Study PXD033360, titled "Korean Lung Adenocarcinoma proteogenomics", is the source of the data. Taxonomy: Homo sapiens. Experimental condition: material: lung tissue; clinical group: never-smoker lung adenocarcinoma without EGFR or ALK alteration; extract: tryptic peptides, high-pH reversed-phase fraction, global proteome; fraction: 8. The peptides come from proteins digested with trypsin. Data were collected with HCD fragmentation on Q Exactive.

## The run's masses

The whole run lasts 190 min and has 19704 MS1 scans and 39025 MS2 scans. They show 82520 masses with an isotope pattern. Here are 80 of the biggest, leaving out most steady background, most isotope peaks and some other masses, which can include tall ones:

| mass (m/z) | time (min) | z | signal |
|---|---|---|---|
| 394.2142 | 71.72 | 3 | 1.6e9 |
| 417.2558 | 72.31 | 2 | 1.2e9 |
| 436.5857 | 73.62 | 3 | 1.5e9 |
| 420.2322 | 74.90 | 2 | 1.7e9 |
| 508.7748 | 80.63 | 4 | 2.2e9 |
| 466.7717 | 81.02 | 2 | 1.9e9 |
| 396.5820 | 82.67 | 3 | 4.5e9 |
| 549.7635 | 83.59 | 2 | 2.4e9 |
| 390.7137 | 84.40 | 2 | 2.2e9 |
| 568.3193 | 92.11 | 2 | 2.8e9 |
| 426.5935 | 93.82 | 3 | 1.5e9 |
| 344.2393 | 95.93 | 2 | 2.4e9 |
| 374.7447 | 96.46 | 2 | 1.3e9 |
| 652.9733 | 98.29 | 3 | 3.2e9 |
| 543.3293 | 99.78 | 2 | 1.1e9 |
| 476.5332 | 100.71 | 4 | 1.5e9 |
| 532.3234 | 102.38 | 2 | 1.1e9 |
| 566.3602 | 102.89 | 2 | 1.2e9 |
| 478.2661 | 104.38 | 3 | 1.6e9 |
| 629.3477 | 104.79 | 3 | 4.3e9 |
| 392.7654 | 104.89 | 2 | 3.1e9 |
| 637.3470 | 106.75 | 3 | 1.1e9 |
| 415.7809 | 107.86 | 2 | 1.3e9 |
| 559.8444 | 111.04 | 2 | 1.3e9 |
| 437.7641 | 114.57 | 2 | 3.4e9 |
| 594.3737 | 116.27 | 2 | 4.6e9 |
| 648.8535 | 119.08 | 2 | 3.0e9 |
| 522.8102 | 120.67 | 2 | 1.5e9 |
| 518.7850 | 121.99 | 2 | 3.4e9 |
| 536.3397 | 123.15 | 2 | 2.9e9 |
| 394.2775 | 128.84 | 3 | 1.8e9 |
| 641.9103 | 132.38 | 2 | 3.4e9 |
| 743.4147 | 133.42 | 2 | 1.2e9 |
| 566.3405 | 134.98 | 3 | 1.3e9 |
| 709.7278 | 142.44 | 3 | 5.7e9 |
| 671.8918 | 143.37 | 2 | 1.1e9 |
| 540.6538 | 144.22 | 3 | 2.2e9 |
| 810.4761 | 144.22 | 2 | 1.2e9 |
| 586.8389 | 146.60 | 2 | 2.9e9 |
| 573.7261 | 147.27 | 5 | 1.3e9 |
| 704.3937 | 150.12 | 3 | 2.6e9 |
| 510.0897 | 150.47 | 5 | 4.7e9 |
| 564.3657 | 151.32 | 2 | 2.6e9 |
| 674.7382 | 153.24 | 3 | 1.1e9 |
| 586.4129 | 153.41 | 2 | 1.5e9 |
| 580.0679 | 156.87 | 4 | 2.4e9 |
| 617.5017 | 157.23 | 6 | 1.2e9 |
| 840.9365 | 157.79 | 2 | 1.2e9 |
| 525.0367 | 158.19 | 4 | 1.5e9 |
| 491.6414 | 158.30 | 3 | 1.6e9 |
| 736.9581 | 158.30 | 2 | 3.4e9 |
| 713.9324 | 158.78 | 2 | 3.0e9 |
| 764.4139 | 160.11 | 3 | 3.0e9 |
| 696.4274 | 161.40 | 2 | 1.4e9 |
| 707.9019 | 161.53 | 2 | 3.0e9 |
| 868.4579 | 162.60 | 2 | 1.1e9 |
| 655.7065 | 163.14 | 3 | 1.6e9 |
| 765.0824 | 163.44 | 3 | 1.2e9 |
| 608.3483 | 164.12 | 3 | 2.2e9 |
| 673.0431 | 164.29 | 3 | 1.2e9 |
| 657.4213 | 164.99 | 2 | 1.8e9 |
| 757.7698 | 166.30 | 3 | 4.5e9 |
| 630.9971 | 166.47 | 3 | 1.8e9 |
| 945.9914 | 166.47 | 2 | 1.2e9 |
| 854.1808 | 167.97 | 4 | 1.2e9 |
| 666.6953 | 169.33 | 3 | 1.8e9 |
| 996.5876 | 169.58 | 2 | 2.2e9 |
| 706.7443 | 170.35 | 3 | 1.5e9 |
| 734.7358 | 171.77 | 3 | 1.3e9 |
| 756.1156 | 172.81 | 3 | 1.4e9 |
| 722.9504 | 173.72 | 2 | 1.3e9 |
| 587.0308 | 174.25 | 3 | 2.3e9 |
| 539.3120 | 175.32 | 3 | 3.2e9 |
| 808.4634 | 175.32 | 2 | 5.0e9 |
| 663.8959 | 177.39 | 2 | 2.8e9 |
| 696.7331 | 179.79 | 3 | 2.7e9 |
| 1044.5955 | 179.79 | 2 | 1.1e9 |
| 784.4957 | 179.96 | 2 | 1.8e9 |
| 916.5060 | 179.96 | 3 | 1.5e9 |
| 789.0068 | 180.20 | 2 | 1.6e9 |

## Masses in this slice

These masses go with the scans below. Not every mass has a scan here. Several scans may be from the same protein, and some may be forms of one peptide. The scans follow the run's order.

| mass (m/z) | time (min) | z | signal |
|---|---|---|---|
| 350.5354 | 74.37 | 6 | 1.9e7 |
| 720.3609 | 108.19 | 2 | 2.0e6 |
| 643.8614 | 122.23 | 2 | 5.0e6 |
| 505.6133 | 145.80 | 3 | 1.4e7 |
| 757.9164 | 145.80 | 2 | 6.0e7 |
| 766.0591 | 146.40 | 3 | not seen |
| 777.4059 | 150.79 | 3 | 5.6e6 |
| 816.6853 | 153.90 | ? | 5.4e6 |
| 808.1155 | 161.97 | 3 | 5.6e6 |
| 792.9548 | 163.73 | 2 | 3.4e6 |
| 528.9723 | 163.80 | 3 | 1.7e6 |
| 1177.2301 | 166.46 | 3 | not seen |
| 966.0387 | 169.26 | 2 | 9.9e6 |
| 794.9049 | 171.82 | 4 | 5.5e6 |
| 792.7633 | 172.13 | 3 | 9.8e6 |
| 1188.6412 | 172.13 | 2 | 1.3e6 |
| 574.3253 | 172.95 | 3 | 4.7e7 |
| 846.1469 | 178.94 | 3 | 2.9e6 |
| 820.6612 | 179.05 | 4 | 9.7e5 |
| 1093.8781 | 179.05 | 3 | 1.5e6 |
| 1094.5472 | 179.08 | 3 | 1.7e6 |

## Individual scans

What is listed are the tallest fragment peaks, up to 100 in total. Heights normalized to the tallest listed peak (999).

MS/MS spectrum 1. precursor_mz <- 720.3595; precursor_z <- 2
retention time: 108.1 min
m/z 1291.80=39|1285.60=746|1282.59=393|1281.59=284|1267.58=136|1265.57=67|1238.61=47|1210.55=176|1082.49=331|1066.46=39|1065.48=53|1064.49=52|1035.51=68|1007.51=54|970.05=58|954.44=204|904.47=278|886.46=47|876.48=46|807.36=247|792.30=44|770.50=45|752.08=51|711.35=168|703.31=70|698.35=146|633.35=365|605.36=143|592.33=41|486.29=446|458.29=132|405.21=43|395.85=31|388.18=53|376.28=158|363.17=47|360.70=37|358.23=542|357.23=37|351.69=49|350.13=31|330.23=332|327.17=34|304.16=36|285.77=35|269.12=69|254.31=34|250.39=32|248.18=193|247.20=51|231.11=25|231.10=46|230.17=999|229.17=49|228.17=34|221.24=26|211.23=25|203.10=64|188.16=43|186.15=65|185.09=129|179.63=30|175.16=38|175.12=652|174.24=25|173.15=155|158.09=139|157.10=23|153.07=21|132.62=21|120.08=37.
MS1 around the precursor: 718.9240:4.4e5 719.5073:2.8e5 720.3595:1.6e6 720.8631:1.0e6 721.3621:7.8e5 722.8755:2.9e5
Match: [TMT6plex]-QQFSPSMTER
Assignment confidence: 99%
Next best: none
Fragment assignments:
| m/z | ion |
|---|---|
| 175.12 | y1 |
| 304.16 | y2 |
| 405.21 | y3 |
| 807.36 | y7 |
| 954.44 | y8 |
| 1082.49 | y9 |
| 358.23 | b1 |
| 486.29 | b2 |
| 633.35 | b3 |
| 904.47 | b6 |
| 1035.51 | b7 |
| 158.09 | y1-NH3 |
| 388.18 | y3-NH3 |
| 703.31 | y6-NH3 |
| 1064.49 | y9-H2O |
| 1065.48 | y9-NH3 |
| 886.46 | b6-H2O |
| 330.23 | a1 |
| 458.29 | a2 |
| 605.36 | a3 |
| 876.48 | a6 |
| 1007.51 | a7 |
| 711.35 | parent-H2O²⁺ |
| 157.10 | internal SP-CO |
| 185.09 | internal SP |
| 203.10 | internal TE-CO |
| 231.10 | internal TE |
| 363.17 | internal QFS |
| 120.08 | F immonium |
| 230.17 | intact tag |

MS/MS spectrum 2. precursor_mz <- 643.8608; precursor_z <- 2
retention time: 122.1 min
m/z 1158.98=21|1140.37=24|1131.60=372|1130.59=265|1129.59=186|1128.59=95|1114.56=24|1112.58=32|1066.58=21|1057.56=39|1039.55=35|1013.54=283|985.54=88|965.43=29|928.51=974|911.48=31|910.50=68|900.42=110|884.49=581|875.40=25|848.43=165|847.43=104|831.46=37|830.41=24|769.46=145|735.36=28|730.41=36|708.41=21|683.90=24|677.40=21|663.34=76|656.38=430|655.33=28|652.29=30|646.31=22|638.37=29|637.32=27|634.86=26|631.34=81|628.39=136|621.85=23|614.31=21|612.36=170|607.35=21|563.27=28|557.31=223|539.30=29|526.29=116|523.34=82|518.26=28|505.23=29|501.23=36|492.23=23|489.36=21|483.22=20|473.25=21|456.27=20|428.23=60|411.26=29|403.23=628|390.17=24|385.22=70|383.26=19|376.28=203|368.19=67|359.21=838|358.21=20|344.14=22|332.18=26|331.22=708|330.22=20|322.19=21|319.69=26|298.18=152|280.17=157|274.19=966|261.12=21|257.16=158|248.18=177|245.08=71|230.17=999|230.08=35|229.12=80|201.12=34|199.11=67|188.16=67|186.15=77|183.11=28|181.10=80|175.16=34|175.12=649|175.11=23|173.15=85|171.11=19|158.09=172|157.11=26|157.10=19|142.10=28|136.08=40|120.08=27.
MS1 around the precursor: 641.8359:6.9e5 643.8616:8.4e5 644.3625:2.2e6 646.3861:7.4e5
Match: [TMT6plex]-EPTVIDEVR
Assignment confidence: 99%
Next best: none
Fragment assignments:
| m/z | ion |
|---|---|
| 175.12 | y1 |
| 274.19 | y2 |
| 403.23 | y3 |
| 518.26 | y4 |
| 631.34 | y5 |
| 730.41 | y6 |
| 831.46 | y7 |
| 928.51 | y8 |
| 359.21 | b1 |
| 456.27 | b2 |
| 557.31 | b3 |
| 656.38 | b4 |
| 769.46 | b5 |
| 884.49 | b6 |
| 1013.54 | b7 |
| 157.11 | y1-H2O |
| 158.09 | y1-NH3 |
| 257.16 | y2-NH3 |
| 385.22 | y3-H2O |
| 501.23 | y4-NH3 |
| 614.31 | y5-NH3 |
| 910.50 | y8-H2O |
| 911.48 | y8-NH3 |
| 539.30 | b3-H2O |
| 638.37 | b4-H2O |
| 331.22 | a1 |
| 628.39 | a4 |
| 985.54 | a7 |
| 634.86 | parent-H2O²⁺ |
| 171.11 | internal PT-CO |
| 181.10 | internal PT-H2O |
| 183.11 | internal TV-H2O |
| 199.11 | internal PT |
| 201.12 | internal TV |
| 229.12 | internal ID |
| 245.08 | internal DE |
| 280.17 | internal PTV-H2O |
| 298.18 | internal PTV |
| 344.14 | internal DEV |
| 411.26 | internal PTVI |
| 526.29 | internal PTVID |
| 655.33 | internal PTVIDE |
| 230.17 | intact tag |

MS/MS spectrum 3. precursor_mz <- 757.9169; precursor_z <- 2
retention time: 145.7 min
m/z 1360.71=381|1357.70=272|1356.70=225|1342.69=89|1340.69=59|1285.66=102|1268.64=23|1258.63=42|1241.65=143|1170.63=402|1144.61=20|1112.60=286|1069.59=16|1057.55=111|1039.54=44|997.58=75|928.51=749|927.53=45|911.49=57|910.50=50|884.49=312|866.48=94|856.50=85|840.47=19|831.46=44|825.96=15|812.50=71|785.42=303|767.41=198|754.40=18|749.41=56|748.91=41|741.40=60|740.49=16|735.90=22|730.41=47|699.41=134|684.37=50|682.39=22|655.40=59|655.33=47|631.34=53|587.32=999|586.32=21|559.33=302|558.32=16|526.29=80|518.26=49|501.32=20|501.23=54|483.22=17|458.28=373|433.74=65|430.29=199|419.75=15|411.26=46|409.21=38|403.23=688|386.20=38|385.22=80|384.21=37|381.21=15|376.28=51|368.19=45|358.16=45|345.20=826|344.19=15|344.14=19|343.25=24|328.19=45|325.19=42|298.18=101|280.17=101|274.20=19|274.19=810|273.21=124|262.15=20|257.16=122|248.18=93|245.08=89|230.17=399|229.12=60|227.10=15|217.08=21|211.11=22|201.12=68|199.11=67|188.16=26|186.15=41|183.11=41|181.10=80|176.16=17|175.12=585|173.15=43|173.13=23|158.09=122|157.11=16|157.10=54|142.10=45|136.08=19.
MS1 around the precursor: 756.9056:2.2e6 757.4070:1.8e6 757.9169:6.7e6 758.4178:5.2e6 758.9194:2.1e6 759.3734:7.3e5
Compared with scan 2, the neutral mass is about 228.11 Da heavier. Recurring here: scan 2's y1, y2, y3, y4, y5, y6, y7 and y8. Moved by the same mass: scan 2's b1 to 587.32 (b3 here), b2 to 684.37 (b4 here), b3 to 785.42 (b5 here), b4 to 884.49 (b6 here), b5 to 997.58 (b7 here).
Match: [TMT6plex]-DLEPTVIDEVR
Assignment confidence: 99%
Next best: none
Fragment assignments:
| m/z | ion |
|---|---|
| 175.12 | y1 |
| 274.19 | y2 |
| 403.23 | y3 |
| 518.26 | y4 |
| 631.34 | y5 |
| 730.41 | y6 |
| 831.46 | y7 |
| 928.51 | y8 |
| 1057.55 | y9 |
| 1170.63 | y10 |
| 345.20 | b1 |
| 458.28 | b2 |
| 587.32 | b3 |
| 684.37 | b4 |
| 785.42 | b5 |
| 884.49 | b6 |
| 997.58 | b7 |
| 1112.60 | b8 |
| 1241.65 | b9 |
| 157.11 | y1-H2O |
| 158.09 | y1-NH3 |
| 257.16 | y2-NH3 |
| 385.22 | y3-H2O |
| 386.20 | y3-NH3 |
| 501.23 | y4-NH3 |
| 910.50 | y8-H2O |
| 911.49 | y8-NH3 |
| 1039.54 | y9-H2O |
| 767.41 | b5-H2O |
| 866.48 | b6-H2O |
| 430.29 | a2 |
| 559.33 | a3 |
| 856.50 | a6 |
| 748.91 | parent-H2O²⁺ |
| 173.13 | internal TV-CO |
| 181.10 | internal PT-H2O |
| 183.11 | internal TV-H2O |
| 199.11 | internal PT |
| 201.12 | internal TV |
| 217.08 | internal DE-CO |
| 227.10 | internal EP |
| 229.12 | internal ID |
| 245.08 | internal DE |
| 280.17 | internal PTV-H2O |
| 298.18 | internal PTV |
| 328.19 | internal VID |
| 344.14 | internal DEV |
| 358.16 | internal IDE |
| 411.26 | internal PTVI |
| 526.29 | internal PTVID |
| 655.33 | internal PTVIDE |
| 230.17 | intact tag |
| 749.41 | parent-H2O²⁺ isotope |

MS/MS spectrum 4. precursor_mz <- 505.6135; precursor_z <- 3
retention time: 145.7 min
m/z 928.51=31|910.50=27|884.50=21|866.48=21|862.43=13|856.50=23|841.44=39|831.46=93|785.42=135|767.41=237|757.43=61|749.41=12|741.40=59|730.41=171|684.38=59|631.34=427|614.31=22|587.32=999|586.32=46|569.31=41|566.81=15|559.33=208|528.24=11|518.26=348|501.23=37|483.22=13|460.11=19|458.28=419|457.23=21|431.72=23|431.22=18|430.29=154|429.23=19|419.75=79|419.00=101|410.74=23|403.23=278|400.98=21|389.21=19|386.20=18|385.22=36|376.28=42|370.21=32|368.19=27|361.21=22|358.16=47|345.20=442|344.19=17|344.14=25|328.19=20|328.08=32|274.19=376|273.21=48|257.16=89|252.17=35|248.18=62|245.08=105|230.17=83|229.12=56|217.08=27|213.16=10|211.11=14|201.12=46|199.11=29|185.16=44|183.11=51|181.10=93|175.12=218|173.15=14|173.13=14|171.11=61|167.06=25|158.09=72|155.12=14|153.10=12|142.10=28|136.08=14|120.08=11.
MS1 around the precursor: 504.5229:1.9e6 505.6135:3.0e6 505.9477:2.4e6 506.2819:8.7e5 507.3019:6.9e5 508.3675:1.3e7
Same neutral mass as scan 3, at another charge and at about the same time. Recurring here: that scan's y1, y2, y3, y4, y5, y6, y7 and y8.
Match: [TMT6plex]-DLEPTVIDEVR
Assignment confidence: 99%
Next best: none
Fragment assignments:
| m/z | ion |
|---|---|
| 175.12 | y1 |
| 274.19 | y2 |
| 403.23 | y3 |
| 518.26 | y4 |
| 631.34 | y5 |
| 730.41 | y6 |
| 831.46 | y7 |
| 928.51 | y8 |
| 345.20 | b1 |
| 458.28 | b2 |
| 587.32 | b3 |
| 684.38 | b4 |
| 785.42 | b5 |
| 884.50 | b6 |
| 158.09 | y1-NH3 |
| 257.16 | y2-NH3 |
| 385.22 | y3-H2O |
| 386.20 | y3-NH3 |
| 501.23 | y4-NH3 |
| 614.31 | y5-NH3 |
| 910.50 | y8-H2O |
| 569.31 | b3-H2O |
| 767.41 | b5-H2O |
| 866.48 | b6-H2O |
| 430.29 | a2 |
| 559.33 | a3 |
| 757.43 | a5 |
| 856.50 | a6 |
| 171.11 | internal PT-CO |
| 173.13 | internal TV-CO |
| 181.10 | internal PT-H2O |
| 183.11 | internal TV-H2O |
| 185.16 | internal VI-CO |
| 199.11 | internal PT |
| 201.12 | internal TV |
| 213.16 | internal VI |
| 217.08 | internal DE-CO |
| 229.12 | internal ID |
| 245.08 | internal DE |
| 328.19 | internal VID |
| 344.14 | internal DEV |
| 358.16 | internal IDE |
| 429.23 | internal TVID |
| 457.23 | internal VIDE |
| 230.17 | intact tag |

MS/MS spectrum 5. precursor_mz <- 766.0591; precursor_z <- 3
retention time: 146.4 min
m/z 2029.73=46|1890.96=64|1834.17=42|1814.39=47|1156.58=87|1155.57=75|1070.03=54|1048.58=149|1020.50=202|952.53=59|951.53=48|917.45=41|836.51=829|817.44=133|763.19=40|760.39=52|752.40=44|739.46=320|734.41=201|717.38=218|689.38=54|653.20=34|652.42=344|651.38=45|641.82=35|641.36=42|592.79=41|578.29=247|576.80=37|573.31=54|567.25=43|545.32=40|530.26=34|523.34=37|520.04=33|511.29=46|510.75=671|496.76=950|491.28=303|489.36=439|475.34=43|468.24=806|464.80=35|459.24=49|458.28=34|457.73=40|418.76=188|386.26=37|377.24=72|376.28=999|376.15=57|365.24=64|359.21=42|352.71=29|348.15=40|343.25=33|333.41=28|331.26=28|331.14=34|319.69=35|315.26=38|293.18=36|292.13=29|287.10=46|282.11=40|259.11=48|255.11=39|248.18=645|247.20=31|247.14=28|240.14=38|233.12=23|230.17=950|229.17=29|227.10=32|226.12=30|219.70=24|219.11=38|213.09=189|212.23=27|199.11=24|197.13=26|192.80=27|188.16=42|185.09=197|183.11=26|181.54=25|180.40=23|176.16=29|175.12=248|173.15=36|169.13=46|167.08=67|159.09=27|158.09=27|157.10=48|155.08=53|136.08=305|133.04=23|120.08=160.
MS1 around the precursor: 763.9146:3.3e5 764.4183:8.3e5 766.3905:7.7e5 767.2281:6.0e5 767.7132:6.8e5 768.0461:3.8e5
Match: [TMT6plex]-FGGPEM[Oxidation]YGYPDPSYLK[TMT6plex] as its M+1 isotope
Assignment confidence: 90%
Next best: none
Fragment assignments:
| m/z | ion |
|---|---|
| 376.28 | y1 |
| 489.36 | y2 |
| 652.42 | y3 |
| 739.46 | y4 |
| 836.51 | y5 |
| 418.76 | y5²⁺ |
| 951.53 | y6 |
| 1048.58 | y7 |
| 377.24 | b1 |
| 491.28 | b3 |
| 717.38 | b5 |
| 1020.50 | b8-CH4SO |
| 689.38 | a5 |
| 348.15 | internal PSY |
| 376.15 | internal YPD |
| 120.08 | F immonium |
| 136.08 | Y immonium |
| 230.17 | intact tag |
| 952.53 | y6 isotope |

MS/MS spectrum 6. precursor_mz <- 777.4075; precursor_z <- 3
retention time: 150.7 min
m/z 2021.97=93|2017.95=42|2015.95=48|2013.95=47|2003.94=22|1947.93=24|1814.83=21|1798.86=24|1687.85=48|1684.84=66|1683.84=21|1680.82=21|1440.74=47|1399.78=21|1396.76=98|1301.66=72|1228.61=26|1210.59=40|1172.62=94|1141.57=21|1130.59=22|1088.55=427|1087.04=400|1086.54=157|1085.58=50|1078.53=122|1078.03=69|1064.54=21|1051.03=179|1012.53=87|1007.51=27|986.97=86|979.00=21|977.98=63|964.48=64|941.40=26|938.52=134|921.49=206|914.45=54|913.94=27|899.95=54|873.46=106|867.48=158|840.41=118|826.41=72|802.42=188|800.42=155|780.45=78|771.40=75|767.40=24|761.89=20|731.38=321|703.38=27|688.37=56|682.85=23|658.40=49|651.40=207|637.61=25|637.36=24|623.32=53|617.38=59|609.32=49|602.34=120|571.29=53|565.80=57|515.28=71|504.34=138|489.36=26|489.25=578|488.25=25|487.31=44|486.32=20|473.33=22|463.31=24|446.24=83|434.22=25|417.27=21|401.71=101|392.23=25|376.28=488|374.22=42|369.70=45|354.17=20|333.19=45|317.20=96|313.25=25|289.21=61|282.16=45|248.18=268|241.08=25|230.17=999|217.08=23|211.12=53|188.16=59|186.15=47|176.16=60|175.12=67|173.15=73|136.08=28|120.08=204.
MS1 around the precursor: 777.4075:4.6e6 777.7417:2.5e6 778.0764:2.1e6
Match: [TMT6plex]-SGDLEAARESFASEFQK[TMT6plex]
Assignment confidence: 99%
Next best: none
Fragment assignments:
| m/z | ion |
|---|---|
| 376.28 | y1 |
| 504.34 | y2 |
| 651.40 | y3 |
| 780.45 | y4 |
| 867.48 | y5 |
| 938.52 | y6 |
| 1085.58 | y7 |
| 1172.62 | y8 |
| 1301.66 | y9 |
| 800.42 | y12²⁺ |
| 921.49 | y14²⁺ |
| 979.00 | y15²⁺ |
| 1007.51 | y16²⁺ |
| 317.20 | b1 |
| 374.22 | b2 |
| 489.25 | b3 |
| 602.34 | b4 |
| 731.38 | b5 |
| 802.42 | b6 |
| 873.46 | b7 |
| 515.28 | b8²⁺ |
| 623.32 | b10²⁺ |
| 840.41 | b14²⁺ |
| 913.94 | b15²⁺ |
| 977.98 | b16²⁺ |
| 486.32 | y2-H2O |
| 487.31 | y2-NH3 |
| 1440.74 | y10-NH3 |
| 1012.53 | b8-NH3 |
| 1141.57 | b9-NH3 |
| 571.29 | b9-NH3²⁺ |
| 1228.61 | b10-NH3 |
| 289.21 | a1 |
| 703.38 | a5 |
| 771.40 | parent-H2O³⁺ |
| 217.08 | internal ES |
| 120.08 | F immonium |
| 230.17 | intact tag |
| 914.45 | b15²⁺ isotope |

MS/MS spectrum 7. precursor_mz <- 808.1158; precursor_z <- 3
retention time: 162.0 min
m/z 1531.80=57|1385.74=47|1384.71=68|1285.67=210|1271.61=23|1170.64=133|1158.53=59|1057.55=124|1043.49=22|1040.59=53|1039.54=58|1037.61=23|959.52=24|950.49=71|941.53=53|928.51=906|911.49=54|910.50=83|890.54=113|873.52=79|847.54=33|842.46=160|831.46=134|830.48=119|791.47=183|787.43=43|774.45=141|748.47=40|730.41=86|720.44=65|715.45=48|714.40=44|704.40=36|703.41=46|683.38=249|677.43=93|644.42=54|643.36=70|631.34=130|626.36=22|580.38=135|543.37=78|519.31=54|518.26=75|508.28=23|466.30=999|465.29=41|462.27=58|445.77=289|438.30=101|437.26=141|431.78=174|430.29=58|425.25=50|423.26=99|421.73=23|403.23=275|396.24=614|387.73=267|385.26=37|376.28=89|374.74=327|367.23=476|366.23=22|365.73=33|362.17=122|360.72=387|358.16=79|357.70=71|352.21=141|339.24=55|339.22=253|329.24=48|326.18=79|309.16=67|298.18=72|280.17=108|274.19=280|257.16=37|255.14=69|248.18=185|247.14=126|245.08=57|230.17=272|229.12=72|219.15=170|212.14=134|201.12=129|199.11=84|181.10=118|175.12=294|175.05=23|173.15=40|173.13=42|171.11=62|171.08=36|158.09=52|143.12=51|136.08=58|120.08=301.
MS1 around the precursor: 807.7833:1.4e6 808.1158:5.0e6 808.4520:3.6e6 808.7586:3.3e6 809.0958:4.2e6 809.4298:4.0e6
Match: [TMT6plex]-HVPRAVFVDLEPTVIDEVR as its M+2 isotope
Assignment confidence: 90%
Next best: none
Fragment assignments:
| m/z | ion |
|---|---|
| 175.12 | y1 |
| 274.19 | y2 |
| 403.23 | y3 |
| 518.26 | y4 |
| 631.34 | y5 |
| 730.41 | y6 |
| 831.46 | y7 |
| 928.51 | y8 |
| 1057.55 | y9 |
| 1170.64 | y10 |
| 1285.67 | y11 |
| 1531.80 | y13 |
| 367.23 | b1 |
| 466.30 | b2 |
| 158.09 | y1-NH3 |
| 257.16 | y2-NH3 |
| 910.50 | y8-H2O |
| 911.49 | y8-NH3 |
| 1039.54 | y9-H2O |
| 842.46 | y15-H2O²⁺ |
| 339.24 | a1 |
| 438.30 | a2 |
| 143.12 | internal AV-CO |
| 171.11 | internal AV |
| 173.13 | internal TV-CO |
| 181.10 | internal PT-H2O |
| 199.11 | internal PT |
| 201.12 | internal TV |
| 219.15 | internal VF-CO |
| 229.12 | internal DL |
| 245.08 | internal DE |
| 247.14 | internal VF |
| 280.17 | internal PTV-H2O |
| 298.18 | internal PTV |
| 358.16 | internal DLE |
| 362.17 | internal FVD |
| 120.08 | F immonium |
| 230.17 | intact tag |

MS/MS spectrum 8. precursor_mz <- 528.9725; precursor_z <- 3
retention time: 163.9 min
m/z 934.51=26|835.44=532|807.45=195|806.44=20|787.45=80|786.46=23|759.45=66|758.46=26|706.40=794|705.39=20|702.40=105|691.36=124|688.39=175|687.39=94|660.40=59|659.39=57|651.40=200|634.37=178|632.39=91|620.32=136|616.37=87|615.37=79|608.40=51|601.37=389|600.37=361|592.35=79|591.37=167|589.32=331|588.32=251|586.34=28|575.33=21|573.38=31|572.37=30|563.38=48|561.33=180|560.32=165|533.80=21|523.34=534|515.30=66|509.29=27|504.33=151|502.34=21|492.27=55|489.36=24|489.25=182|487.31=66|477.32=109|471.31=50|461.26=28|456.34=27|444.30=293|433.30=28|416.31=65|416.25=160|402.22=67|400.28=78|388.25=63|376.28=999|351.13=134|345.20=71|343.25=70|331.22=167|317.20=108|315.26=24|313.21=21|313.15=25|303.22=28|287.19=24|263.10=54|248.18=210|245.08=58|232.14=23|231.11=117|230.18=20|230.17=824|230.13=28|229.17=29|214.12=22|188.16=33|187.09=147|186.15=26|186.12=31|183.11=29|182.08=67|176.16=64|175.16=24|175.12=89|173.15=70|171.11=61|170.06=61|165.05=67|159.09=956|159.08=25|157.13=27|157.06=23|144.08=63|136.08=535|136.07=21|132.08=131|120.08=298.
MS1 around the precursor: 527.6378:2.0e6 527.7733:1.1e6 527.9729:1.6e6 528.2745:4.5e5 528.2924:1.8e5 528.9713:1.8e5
Match: [TMT6plex]-TLFDEVQFK[TMT6plex]
Assignment confidence: 99%
Next best: none
Fragment assignments:
| m/z | ion |
|---|---|
| 376.28 | y1 |
| 523.34 | y2 |
| 651.40 | y3 |
| 331.22 | b1 |
| 444.30 | b2 |
| 591.37 | b3 |
| 706.40 | b4 |
| 835.44 | b5 |
| 934.51 | b6 |
| 634.37 | y3-NH3 |
| 688.39 | b4-H2O |
| 303.22 | a1 |
| 416.31 | a2 |
| 563.38 | a3 |
| 807.45 | a5 |
| 120.08 | F immonium |
| 230.17 | intact tag |

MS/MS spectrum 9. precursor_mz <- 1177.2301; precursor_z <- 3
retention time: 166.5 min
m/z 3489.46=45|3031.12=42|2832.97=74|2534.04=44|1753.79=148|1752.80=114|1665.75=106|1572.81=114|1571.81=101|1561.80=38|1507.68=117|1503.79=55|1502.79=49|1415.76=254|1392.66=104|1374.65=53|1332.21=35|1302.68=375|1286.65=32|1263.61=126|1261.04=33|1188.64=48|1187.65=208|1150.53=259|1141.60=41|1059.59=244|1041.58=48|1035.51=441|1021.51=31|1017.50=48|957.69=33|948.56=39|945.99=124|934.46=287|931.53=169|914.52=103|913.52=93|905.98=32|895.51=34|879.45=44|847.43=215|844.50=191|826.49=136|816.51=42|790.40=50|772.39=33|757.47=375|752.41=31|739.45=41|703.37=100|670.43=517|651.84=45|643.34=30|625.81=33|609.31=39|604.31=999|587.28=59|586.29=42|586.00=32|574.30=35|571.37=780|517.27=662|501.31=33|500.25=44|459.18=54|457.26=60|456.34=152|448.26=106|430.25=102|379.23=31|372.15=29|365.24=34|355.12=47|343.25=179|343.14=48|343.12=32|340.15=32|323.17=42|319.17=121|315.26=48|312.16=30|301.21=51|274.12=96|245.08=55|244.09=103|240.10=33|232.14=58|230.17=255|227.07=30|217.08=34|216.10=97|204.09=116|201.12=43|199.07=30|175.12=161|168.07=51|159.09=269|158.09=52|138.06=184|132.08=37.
Match: [TMT6plex]-LLDVSSSQQDLSSWSSADELDTSGSVSPTSGR as its M+2 isotope
Assignment confidence: 99%
Next best: none
Fragment assignments:
| m/z | ion |
|---|---|
| 175.12 | y1 |
| 232.14 | y2 |
| 319.17 | y3 |
| 517.27 | y5 |
| 604.31 | y6 |
| 703.37 | y7 |
| 790.40 | y8 |
| 847.43 | y9 |
| 934.46 | y10 |
| 1035.51 | y11 |
| 1150.53 | y12 |
| 1263.61 | y13 |
| 1392.66 | y14 |
| 1507.68 | y15 |
| 1665.75 | y17 |
| 1752.80 | y18 |
| 343.25 | b1 |
| 456.34 | b2 |
| 571.37 | b3 |
| 670.43 | b4 |
| 757.47 | b5 |
| 844.50 | b6 |
| 931.53 | b7 |
| 1059.59 | b8 |
| 1187.65 | b9 |
| 1302.68 | b10 |
| 1415.76 | b11 |
| 1502.79 | b12 |
| 158.09 | y1-NH3 |
| 500.25 | y5-NH3 |
| 586.29 | y6-H2O |
| 587.28 | y6-NH3 |
| 772.39 | y8-H2O |
| 1017.50 | y11-H2O |
| 1374.65 | y14-H2O |
| 739.45 | b5-H2O |
| 826.49 | b6-H2O |
| 913.52 | b7-H2O |
| 1041.58 | b8-H2O |
| 1571.81 | b13-H2O |
| 1572.81 | b13-NH3 |
| 315.26 | a1 |
| 816.51 | a6 |
| 199.07 | internal DT-H2O |
| 201.12 | internal LS |
| 216.10 | internal SQ |
| 217.08 | internal DT |
| 227.07 | internal DE-H2O |
| 244.09 | internal QD |
| 245.08 | internal DE |
| 274.12 | internal SW |
| 372.15 | internal QQD |
| 459.18 | internal SQQD |
| 159.09 | W immonium |
| 230.17 | intact tag |
| 914.52 | b7-H2O isotope |
| 1503.79 | b12 isotope |
| 1753.79 | y18 isotope |

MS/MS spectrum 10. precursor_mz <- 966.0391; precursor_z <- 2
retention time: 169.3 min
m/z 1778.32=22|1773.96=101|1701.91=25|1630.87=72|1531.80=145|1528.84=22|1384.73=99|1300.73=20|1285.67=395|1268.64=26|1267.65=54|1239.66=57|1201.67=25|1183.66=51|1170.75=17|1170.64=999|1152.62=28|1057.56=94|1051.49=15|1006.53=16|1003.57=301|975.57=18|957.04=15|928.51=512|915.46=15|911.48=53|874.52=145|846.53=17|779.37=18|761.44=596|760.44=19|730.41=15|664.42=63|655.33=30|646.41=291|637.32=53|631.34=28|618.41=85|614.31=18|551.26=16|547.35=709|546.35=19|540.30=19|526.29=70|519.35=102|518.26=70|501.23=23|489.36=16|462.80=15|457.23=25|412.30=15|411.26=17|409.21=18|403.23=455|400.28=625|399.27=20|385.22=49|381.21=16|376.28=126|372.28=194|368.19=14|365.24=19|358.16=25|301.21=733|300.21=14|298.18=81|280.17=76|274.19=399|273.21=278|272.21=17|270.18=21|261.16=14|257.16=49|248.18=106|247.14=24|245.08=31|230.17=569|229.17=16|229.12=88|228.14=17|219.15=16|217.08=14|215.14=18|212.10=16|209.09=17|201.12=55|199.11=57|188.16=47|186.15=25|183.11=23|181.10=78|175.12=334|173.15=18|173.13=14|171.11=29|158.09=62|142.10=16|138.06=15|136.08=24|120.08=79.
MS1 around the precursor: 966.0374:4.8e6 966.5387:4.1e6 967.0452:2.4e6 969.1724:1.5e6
Against scan 3, this peptide measures about 416.24 Da heavier. The peaks in common include that scan's y2, y3, y4, y5, y6, y8, y9 and y10. Shifted by that mass: scan 3's b1 to 761.44 (b5 here), b2 to 874.52 (b6 here), b3 to 1003.57 (b7 here), b5 to 1201.67 (b9 here), b6 to 1300.73 (b10 here).
Match: [TMT6plex]-AVFVDLEPTVIDEVR
Assignment confidence: 99%
Next best: none
Fragment assignments:
| m/z | ion |
|---|---|
| 175.12 | y1 |
| 274.19 | y2 |
| 403.23 | y3 |
| 518.26 | y4 |
| 631.34 | y5 |
| 730.41 | y6 |
| 928.51 | y8 |
| 1057.56 | y9 |
| 1170.64 | y10 |
| 1285.67 | y11 |
| 1384.73 | y12 |
| 1531.80 | y13 |
| 1630.87 | y14 |
| 301.21 | b1 |
| 400.28 | b2 |
| 547.35 | b3 |
| 646.41 | b4 |
| 761.44 | b5 |
| 874.52 | b6 |
| 1003.57 | b7 |
| 1201.67 | b9 |
| 1300.73 | b10 |
| 1528.84 | b12 |
| 158.09 | y1-NH3 |
| 257.16 | y2-NH3 |
| 385.22 | y3-H2O |
| 501.23 | y4-NH3 |
| 614.31 | y5-NH3 |
| 911.48 | y8-NH3 |
| 1267.65 | y11-H2O |
| 1268.64 | y11-NH3 |
| 1183.66 | b9-H2O |
| 273.21 | a1 |
| 372.28 | a2 |
| 519.35 | a3 |
| 618.41 | a4 |
| 846.53 | a6 |
| 975.57 | a7 |
| 957.04 | parent-H2O²⁺ |
| 171.11 | internal PT-CO |
| 173.13 | internal TV-CO |
| 181.10 | internal PT-H2O |
| 183.11 | internal TV-H2O |
| 199.11 | internal PT |
| 201.12 | internal TV |
| 217.08 | internal DE-CO |
| 219.15 | internal VF-CO |
| 229.12 | internal DL |
| 245.08 | internal DE |
| 247.14 | internal VF |
| 280.17 | internal PTV-H2O |
| 298.18 | internal PTV |
| 358.16 | internal DLE |
| 411.26 | internal PTVI |
| 457.23 | internal VDLE |
| 526.29 | internal PTVID |
| 655.33 | internal PTVIDE |
| 120.08 | F immonium |
| 230.17 | intact tag |

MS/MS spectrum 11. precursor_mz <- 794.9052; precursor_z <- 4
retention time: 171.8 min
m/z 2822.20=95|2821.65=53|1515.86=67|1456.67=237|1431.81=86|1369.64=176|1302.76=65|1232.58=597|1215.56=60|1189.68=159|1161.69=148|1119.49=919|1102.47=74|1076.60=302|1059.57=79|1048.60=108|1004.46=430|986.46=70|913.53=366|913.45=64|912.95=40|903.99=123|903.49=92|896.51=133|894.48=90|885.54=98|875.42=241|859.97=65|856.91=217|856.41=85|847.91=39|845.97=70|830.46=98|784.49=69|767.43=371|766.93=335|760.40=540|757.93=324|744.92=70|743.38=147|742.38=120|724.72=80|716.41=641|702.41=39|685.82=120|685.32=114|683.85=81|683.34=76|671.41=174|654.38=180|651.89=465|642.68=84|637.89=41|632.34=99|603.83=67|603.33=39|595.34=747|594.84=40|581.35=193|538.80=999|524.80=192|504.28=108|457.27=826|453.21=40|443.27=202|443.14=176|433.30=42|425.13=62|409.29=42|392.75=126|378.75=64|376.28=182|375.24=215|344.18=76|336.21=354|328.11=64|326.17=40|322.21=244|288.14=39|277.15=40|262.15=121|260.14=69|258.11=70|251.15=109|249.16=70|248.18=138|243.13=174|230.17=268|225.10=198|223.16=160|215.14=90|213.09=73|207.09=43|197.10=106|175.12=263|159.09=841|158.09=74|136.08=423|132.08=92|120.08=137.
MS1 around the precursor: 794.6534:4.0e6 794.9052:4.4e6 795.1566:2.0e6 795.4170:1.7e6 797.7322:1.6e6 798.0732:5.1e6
Match: [TMT6plex]-RGVELEYILETWSHLDEDQQELSR as its M+2 isotope
Assignment confidence: 99%
Next best: none
Fragment assignments:
| m/z | ion |
|---|---|
| 175.12 | y1 |
| 262.15 | y2 |
| 375.24 | y3 |
| 504.28 | y4 |
| 632.34 | y5 |
| 760.40 | y6 |
| 875.42 | y7 |
| 1004.46 | y8 |
| 1119.49 | y9 |
| 1232.58 | y10 |
| 1369.64 | y11 |
| 685.32 | y11²⁺ |
| 1456.67 | y12 |
| 671.41 | b4 |
| 336.21 | b4²⁺ |
| 784.49 | b5 |
| 392.75 | b5²⁺ |
| 913.53 | b6 |
| 457.27 | b6²⁺ |
| 1076.60 | b7 |
| 538.80 | b7²⁺ |
| 1189.68 | b8 |
| 595.34 | b8²⁺ |
| 1302.76 | b9 |
| 651.89 | b9²⁺ |
| 1431.81 | b10 |
| 716.41 | b10²⁺ |
| 766.93 | b11²⁺ |
| 859.97 | b12²⁺ |
| 903.49 | b13²⁺ |
| 158.09 | y1-NH3 |
| 742.38 | y6-H2O |
| 743.38 | y6-NH3 |
| 986.46 | y8-H2O |
| 1102.47 | y9-NH3 |
| 1215.56 | y10-NH3 |
| 654.38 | b4-NH3 |
| 896.51 | b6-NH3 |
| 1059.57 | b7-NH3 |
| 757.93 | b11-H2O²⁺ |
| 894.48 | b13-H2O²⁺ |
| 885.54 | a6 |
| 1048.60 | a7 |
| 1161.69 | a8 |
| 197.10 | internal SH-CO |
| 207.09 | internal SH-H2O |
| 215.14 | internal EL-CO |
| 223.16 | internal HL-CO |
| 225.10 | internal SH |
| 243.13 | internal EL |
| 249.16 | internal YI-CO |
| 251.15 | internal HL |
| 258.11 | internal QE |
| 260.14 | internal TW-CO |
| 277.15 | internal YI |
| 288.14 | internal TW |
| 326.17 | internal LET-H2O |
| 344.18 | internal LET |
| 453.21 | internal SHLD |
| 136.08 | Y immonium |
| 159.09 | W immonium |
| 230.17 | intact tag |
| 685.82 | y11²⁺ isotope |
| 767.43 | b11²⁺ isotope |
| 903.99 | b13²⁺ isotope |

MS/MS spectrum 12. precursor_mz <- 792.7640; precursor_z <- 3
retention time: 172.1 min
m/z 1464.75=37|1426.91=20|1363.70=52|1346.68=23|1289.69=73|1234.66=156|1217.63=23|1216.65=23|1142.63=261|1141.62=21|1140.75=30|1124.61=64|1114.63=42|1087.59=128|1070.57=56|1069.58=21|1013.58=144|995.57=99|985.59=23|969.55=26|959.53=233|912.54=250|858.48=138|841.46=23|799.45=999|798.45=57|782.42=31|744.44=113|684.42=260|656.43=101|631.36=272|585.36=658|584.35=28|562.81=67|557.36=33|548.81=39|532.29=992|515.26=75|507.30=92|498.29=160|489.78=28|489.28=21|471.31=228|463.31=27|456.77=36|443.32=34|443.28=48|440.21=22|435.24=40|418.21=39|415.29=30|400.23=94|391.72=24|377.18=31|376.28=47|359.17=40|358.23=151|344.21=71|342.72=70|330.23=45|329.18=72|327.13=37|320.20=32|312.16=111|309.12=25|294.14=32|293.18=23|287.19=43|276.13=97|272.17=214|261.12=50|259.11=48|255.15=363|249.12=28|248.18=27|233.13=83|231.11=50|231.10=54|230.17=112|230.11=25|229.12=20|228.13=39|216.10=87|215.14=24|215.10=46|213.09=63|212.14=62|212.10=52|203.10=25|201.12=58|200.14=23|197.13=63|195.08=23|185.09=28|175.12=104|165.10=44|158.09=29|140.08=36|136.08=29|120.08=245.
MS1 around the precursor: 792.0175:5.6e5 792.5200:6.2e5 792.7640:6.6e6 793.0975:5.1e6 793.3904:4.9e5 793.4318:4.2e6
Match: [TMT6plex]-GALNVDLTEFQTNLVPYPR
Assignment confidence: 99%
Next best: none
Fragment assignments:
| m/z | ion |
|---|---|
| 175.12 | y1 |
| 272.17 | y2 |
| 435.24 | y3 |
| 532.29 | y4 |
| 631.36 | y5 |
| 744.44 | y6 |
| 858.48 | y7 |
| 959.53 | y8 |
| 1087.59 | y9 |
| 1234.66 | y10 |
| 1363.70 | y11 |
| 1464.75 | y12 |
| 287.19 | b1 |
| 358.23 | b2 |
| 471.31 | b3 |
| 585.36 | b4 |
| 684.42 | b5 |
| 799.45 | b6 |
| 912.54 | b7 |
| 1013.58 | b8 |
| 1142.63 | b9 |
| 1289.69 | b10 |
| 158.09 | y1-NH3 |
| 255.15 | y2-NH3 |
| 418.21 | y3-NH3 |
| 515.26 | y4-NH3 |
| 841.46 | y7-NH3 |
| 1069.58 | y9-H2O |
| 1070.57 | y9-NH3 |
| 1216.65 | y10-H2O |
| 1217.63 | y10-NH3 |
| 1346.68 | y11-NH3 |
| 782.42 | b6-NH3 |
| 995.57 | b8-H2O |
| 1124.61 | b9-H2O |
| 330.23 | a2 |
| 443.32 | a3 |
| 557.36 | a4 |
| 656.43 | a5 |
| 985.59 | a8 |
| 1114.63 | a9 |
| 197.13 | internal VP |
| 200.14 | internal LN-CO |
| 201.12 | internal DL-CO |
| 203.10 | internal TE-CO |
| 212.10 | internal QT-H2O |
| 213.09 | internal TE-H2O |
| 215.10 | internal VD |
| 215.14 | internal LT |
| 216.10 | internal TN |
| 228.13 | internal LN |
| 229.12 | internal DL |
| 230.11 | internal QT |
| 231.10 | internal TE |
| 233.13 | internal PY-CO |
| 261.12 | internal PY |
| 276.13 | internal FQ |
| 329.18 | internal TNL |
| 359.17 | internal FQT-H2O |
| 377.18 | internal FQT |
| 120.08 | F immonium |
| 136.08 | Y immonium |
| 230.17 | intact tag |

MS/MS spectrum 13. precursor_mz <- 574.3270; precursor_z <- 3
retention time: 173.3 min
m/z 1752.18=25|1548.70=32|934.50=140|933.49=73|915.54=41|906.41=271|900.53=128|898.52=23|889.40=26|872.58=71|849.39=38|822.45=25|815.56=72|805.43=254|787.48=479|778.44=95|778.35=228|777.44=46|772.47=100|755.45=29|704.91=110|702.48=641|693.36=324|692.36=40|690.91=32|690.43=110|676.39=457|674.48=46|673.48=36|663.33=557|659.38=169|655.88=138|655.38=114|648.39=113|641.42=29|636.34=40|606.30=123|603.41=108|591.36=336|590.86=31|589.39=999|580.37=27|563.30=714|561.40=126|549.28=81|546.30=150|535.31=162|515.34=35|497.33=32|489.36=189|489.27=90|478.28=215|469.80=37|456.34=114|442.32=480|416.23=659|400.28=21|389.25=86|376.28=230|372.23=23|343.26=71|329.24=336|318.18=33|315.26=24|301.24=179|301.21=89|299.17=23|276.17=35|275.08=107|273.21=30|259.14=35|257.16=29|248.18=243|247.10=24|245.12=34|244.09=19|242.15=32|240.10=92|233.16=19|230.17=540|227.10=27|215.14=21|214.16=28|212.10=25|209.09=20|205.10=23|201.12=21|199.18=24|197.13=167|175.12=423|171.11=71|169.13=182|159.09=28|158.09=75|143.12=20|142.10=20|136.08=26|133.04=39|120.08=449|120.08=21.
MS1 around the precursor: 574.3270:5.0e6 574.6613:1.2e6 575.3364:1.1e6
Match: [TMT6plex]-VLFLLGADGGC[Carbamidomethyl]ITR
Assignment confidence: 99%
Next best: none
Fragment assignments:
| m/z | ion |
|---|---|
| 175.12 | y1 |
| 276.17 | y2 |
| 389.25 | y3 |
| 549.28 | y4 |
| 606.30 | y5 |
| 663.33 | y6 |
| 778.35 | y7 |
| 849.39 | y8 |
| 906.41 | y9 |
| 329.24 | b1 |
| 442.32 | b2 |
| 589.39 | b3 |
| 702.48 | b4 |
| 815.56 | b5 |
| 872.58 | b6 |
| 158.09 | y1-NH3 |
| 259.14 | y2-NH3 |
| 372.23 | y3-NH3 |
| 301.24 | a1 |
| 561.40 | a3 |
| 674.48 | a4 |
| 242.15 | internal LGA |
| 244.09 | internal GAD |
| 275.08 | internal GGC[Carbamidomethyl] |
| 120.08 | F immonium |
| 133.04 | C(cam) immonium |
| 230.17 | intact tag |

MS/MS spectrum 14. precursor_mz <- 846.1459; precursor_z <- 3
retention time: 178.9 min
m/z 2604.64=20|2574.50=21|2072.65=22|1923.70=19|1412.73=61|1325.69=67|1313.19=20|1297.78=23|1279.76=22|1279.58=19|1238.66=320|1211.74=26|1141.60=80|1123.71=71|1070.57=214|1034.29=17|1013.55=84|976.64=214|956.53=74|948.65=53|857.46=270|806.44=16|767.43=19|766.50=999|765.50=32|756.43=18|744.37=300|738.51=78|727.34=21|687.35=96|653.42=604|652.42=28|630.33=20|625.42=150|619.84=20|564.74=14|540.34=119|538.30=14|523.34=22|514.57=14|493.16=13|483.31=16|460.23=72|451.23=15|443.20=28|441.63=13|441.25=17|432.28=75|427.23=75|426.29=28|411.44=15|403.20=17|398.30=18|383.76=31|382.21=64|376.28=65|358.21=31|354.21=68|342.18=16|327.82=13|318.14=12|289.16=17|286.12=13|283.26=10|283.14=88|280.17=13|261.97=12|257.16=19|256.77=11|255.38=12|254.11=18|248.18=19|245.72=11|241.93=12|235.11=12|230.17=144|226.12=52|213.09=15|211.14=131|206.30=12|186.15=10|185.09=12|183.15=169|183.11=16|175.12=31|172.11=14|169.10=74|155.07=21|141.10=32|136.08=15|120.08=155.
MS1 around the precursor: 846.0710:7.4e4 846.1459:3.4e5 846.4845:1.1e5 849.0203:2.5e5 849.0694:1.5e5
Match: [TMT6plex]-PVGGLLPLFSSPAGGVLGGGLGGGGGR as its M+1 isotope
Assignment confidence: 99%
Next best: none
Fragment assignments:
| m/z | ion |
|---|---|
| 175.12 | y1 |
| 289.16 | y3 |
| 403.20 | y5 |
| 460.23 | y6 |
| 630.33 | y8 |
| 687.35 | y9 |
| 744.37 | y10 |
| 857.46 | y11 |
| 956.53 | y12 |
| 1013.55 | y13 |
| 1070.57 | y14 |
| 1141.60 | y15 |
| 1238.66 | y16 |
| 619.84 | y16²⁺ |
| 1325.69 | y17 |
| 1412.73 | y18 |
| 426.29 | b2 |
| 483.31 | b3 |
| 540.34 | b4 |
| 653.42 | b5 |
| 766.50 | b6 |
| 976.64 | b8 |
| 1123.71 | b9 |
| 1297.78 | b11 |
| 443.20 | y6-NH3 |
| 727.34 | y10-NH3 |
| 1279.76 | b11-H2O |
| 398.30 | a2 |
| 625.42 | a5 |
| 738.51 | a6 |
| 948.65 | a8 |
| 141.10 | internal PA-CO |
| 169.10 | internal PA |
| 183.15 | internal LP-CO |
| 185.09 | internal SP |
| 211.14 | internal LP |
| 226.12 | internal PAG |
| 235.11 | internal FS |
| 283.14 | internal PAGG |
| 358.21 | internal PLF |
| 382.21 | internal PAGGV |
| 120.08 | F immonium |
| 230.17 | intact tag |

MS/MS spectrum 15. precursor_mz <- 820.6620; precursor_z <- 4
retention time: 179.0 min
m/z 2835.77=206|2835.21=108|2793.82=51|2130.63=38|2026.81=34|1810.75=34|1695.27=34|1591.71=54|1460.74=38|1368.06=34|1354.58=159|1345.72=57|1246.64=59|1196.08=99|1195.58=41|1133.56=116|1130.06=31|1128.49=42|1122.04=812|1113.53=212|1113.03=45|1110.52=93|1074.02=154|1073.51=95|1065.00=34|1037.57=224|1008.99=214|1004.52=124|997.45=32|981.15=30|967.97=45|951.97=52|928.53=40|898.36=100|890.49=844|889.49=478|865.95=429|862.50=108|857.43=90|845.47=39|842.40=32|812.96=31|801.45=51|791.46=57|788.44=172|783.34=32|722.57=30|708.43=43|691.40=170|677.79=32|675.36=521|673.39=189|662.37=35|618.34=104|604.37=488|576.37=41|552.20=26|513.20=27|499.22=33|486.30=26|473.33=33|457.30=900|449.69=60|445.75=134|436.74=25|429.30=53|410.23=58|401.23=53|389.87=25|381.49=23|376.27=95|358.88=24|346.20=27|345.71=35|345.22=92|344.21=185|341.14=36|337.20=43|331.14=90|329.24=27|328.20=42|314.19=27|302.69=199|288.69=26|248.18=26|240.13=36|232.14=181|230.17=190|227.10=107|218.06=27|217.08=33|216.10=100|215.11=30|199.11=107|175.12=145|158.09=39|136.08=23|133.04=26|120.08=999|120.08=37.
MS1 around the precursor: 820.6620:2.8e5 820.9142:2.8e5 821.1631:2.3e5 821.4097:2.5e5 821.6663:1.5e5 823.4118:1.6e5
Match: [TMT6plex]-NLFSQAFPENGDNRDVIEDTLGC[Carbamidomethyl]LLGR
Assignment confidence: 99%
Next best: none
Fragment assignments:
| m/z | ion |
|---|---|
| 175.12 | y1 |
| 232.14 | y2 |
| 345.22 | y3 |
| 618.34 | y5 |
| 675.36 | y6 |
| 788.44 | y7 |
| 889.49 | y8 |
| 1004.52 | y9 |
| 1133.56 | y10 |
| 1246.64 | y11 |
| 1345.72 | y12 |
| 1460.74 | y13 |
| 865.95 | y15²⁺ |
| 951.97 | y17²⁺ |
| 1008.99 | y18²⁺ |
| 1073.51 | y19²⁺ |
| 1122.04 | y20²⁺ |
| 1195.58 | y21²⁺ |
| 344.21 | b1 |
| 457.30 | b2 |
| 604.37 | b3 |
| 691.40 | b4 |
| 890.49 | b6 |
| 1037.57 | b7 |
| 967.97 | b15²⁺ |
| 1196.08 | b19²⁺ |
| 158.09 | y1-NH3 |
| 215.11 | y2-NH3 |
| 328.20 | y3-NH3 |
| 857.43 | y15-NH3²⁺ |
| 1065.00 | y19-NH3²⁺ |
| 1113.03 | y20-H2O²⁺ |
| 1113.53 | y20-NH3²⁺ |
| 673.39 | b4-H2O |
| 801.45 | b5-H2O |
| 1130.06 | b18-NH3²⁺ |
| 429.30 | a2 |
| 576.37 | a3 |
| 862.50 | a6 |
| 199.11 | internal PE-CO |
| 216.10 | internal SQ |
| 217.08 | internal DT |
| 218.06 | internal GC[Carbamidomethyl] |
| 227.10 | internal PE |
| 331.14 | internal LGC[Carbamidomethyl] |
| 341.14 | internal PEN |
| 513.20 | internal PENGD |
| 120.08 | F immonium |
| 133.04 | C(cam) immonium |
| 230.17 | intact tag |
| 1074.02 | y19²⁺ isotope |

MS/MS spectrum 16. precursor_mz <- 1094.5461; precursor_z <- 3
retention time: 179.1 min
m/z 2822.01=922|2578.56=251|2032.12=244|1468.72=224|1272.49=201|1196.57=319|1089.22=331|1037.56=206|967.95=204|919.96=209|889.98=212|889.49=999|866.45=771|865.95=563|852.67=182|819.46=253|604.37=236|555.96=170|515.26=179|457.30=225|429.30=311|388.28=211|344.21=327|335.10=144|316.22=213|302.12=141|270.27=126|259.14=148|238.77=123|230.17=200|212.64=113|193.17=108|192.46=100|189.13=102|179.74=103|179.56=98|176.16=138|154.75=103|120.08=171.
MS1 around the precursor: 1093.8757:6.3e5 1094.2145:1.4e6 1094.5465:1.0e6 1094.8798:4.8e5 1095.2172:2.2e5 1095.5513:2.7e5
Match: [TMT6plex]-NLFSQAFPENGDNRDVIEDTLGC[Carbamidomethyl]LLGR as its M+2 isotope
Assignment confidence: 65%
Next best: [TMT6plex]-NLFSQAFPEN[Deamidated]GDNRDVIEDTLGC[Carbamidomethyl]LLGR as its M+1 isotope - 20%
Fragment assignments (best match):
| m/z | ion |
|---|---|
| 889.49 | y8 |
| 865.95 | y15²⁺ |
| 1468.72 | y26²⁺ |
| 344.21 | b1 |
| 457.30 | b2 |
| 604.37 | b3 |
| 819.46 | b5 |
| 1037.56 | b7 |
| 967.95 | b15²⁺ |
| 316.22 | a1 |
| 429.30 | a2 |
| 120.08 | F immonium |
| 230.17 | intact tag |
| 866.45 | y15²⁺ isotope |

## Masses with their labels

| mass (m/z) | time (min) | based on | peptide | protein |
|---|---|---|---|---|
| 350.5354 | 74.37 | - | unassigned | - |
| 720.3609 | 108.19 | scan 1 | [TMT6plex]-QQFSPSMTER | DTX3L |
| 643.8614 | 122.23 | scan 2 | [TMT6plex]-EPTVIDEVR | TUBA1B (or a close relative) |
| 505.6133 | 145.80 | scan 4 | [TMT6plex]-DLEPTVIDEVR | TUBA1B (or a close relative) |
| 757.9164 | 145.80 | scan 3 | [TMT6plex]-DLEPTVIDEVR | TUBA1B (or a close relative) |
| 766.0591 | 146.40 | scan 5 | [TMT6plex]-FGGPEM[Oxidation]YGYPDPSYLK[TMT6plex] as its M+1 isotope | DTX3L |
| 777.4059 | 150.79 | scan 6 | [TMT6plex]-SGDLEAARESFASEFQK[TMT6plex] | DTX3L |
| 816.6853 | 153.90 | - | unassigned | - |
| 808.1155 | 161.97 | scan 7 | [TMT6plex]-HVPRAVFVDLEPTVIDEVR as its M+2 isotope | TUBA1B (or a close relative) |
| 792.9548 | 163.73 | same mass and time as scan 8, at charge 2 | [TMT6plex]-TLFDEVQFK[TMT6plex] | SYNE1 |
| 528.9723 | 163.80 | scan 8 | [TMT6plex]-TLFDEVQFK[TMT6plex] | SYNE1 |
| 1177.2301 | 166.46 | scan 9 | [TMT6plex]-LLDVSSSQQDLSSWSSADELDTSGSVSPTSGR as its M+2 isotope | SYNE1 |
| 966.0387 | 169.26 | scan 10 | [TMT6plex]-AVFVDLEPTVIDEVR | TUBA1B (or a close relative) |
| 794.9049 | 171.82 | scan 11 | [TMT6plex]-RGVELEYILETWSHLDEDQQELSR as its M+2 isotope | SYNE1 |
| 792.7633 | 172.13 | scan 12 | [TMT6plex]-GALNVDLTEFQTNLVPYPR | TUBA1B (or a close relative) |
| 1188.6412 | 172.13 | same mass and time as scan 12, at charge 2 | [TMT6plex]-GALNVDLTEFQTNLVPYPR | TUBA1B (or a close relative) |
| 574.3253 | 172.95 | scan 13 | [TMT6plex]-VLFLLGADGGC[Carbamidomethyl]ITR | NDUFS1 |
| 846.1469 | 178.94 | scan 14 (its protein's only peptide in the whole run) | [TMT6plex]-PVGGLLPLFSSPAGGVLGGGLGGGGGR as its M+1 isotope | MAN1A1 (rests on one peptide) |
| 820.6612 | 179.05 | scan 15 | [TMT6plex]-NLFSQAFPENGDNRDVIEDTLGC[Carbamidomethyl]LLGR | SYNE1 |
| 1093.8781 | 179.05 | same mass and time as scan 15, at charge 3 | [TMT6plex]-NLFSQAFPENGDNRDVIEDTLGC[Carbamidomethyl]LLGR | SYNE1 |
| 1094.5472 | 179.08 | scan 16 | [TMT6plex]-NLFSQAFPENGDNRDVIEDTLGC[Carbamidomethyl]LLGR as its M+2 isotope (uncertain) | SYNE1 |

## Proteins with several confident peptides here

- Scans 1, 5 and 6: 3 peptides of E3 ubiquitin-protein ligase DTX3L (DTX3L, Q8TDB6). These scans cover residues 199-208, 284-300 and 713-728 of its 740 residues.
- Scans 2, 3, 4, 7, 10 and 12: 5 peptides of Tubulin alpha-1B chain (TUBA1B, P68363). These scans cover residues 61-79 and 246-264 of its 451 residues. Each could also come from a close relative.
- Scans 8, 9, 11, 15 and 16: 4 peptides of Nesprin-1 (SYNE1, Q8NF91). These scans cover residues 6438-6464, 6680-6703, 7602-7610 and 8659-8690 of its 8797 residues.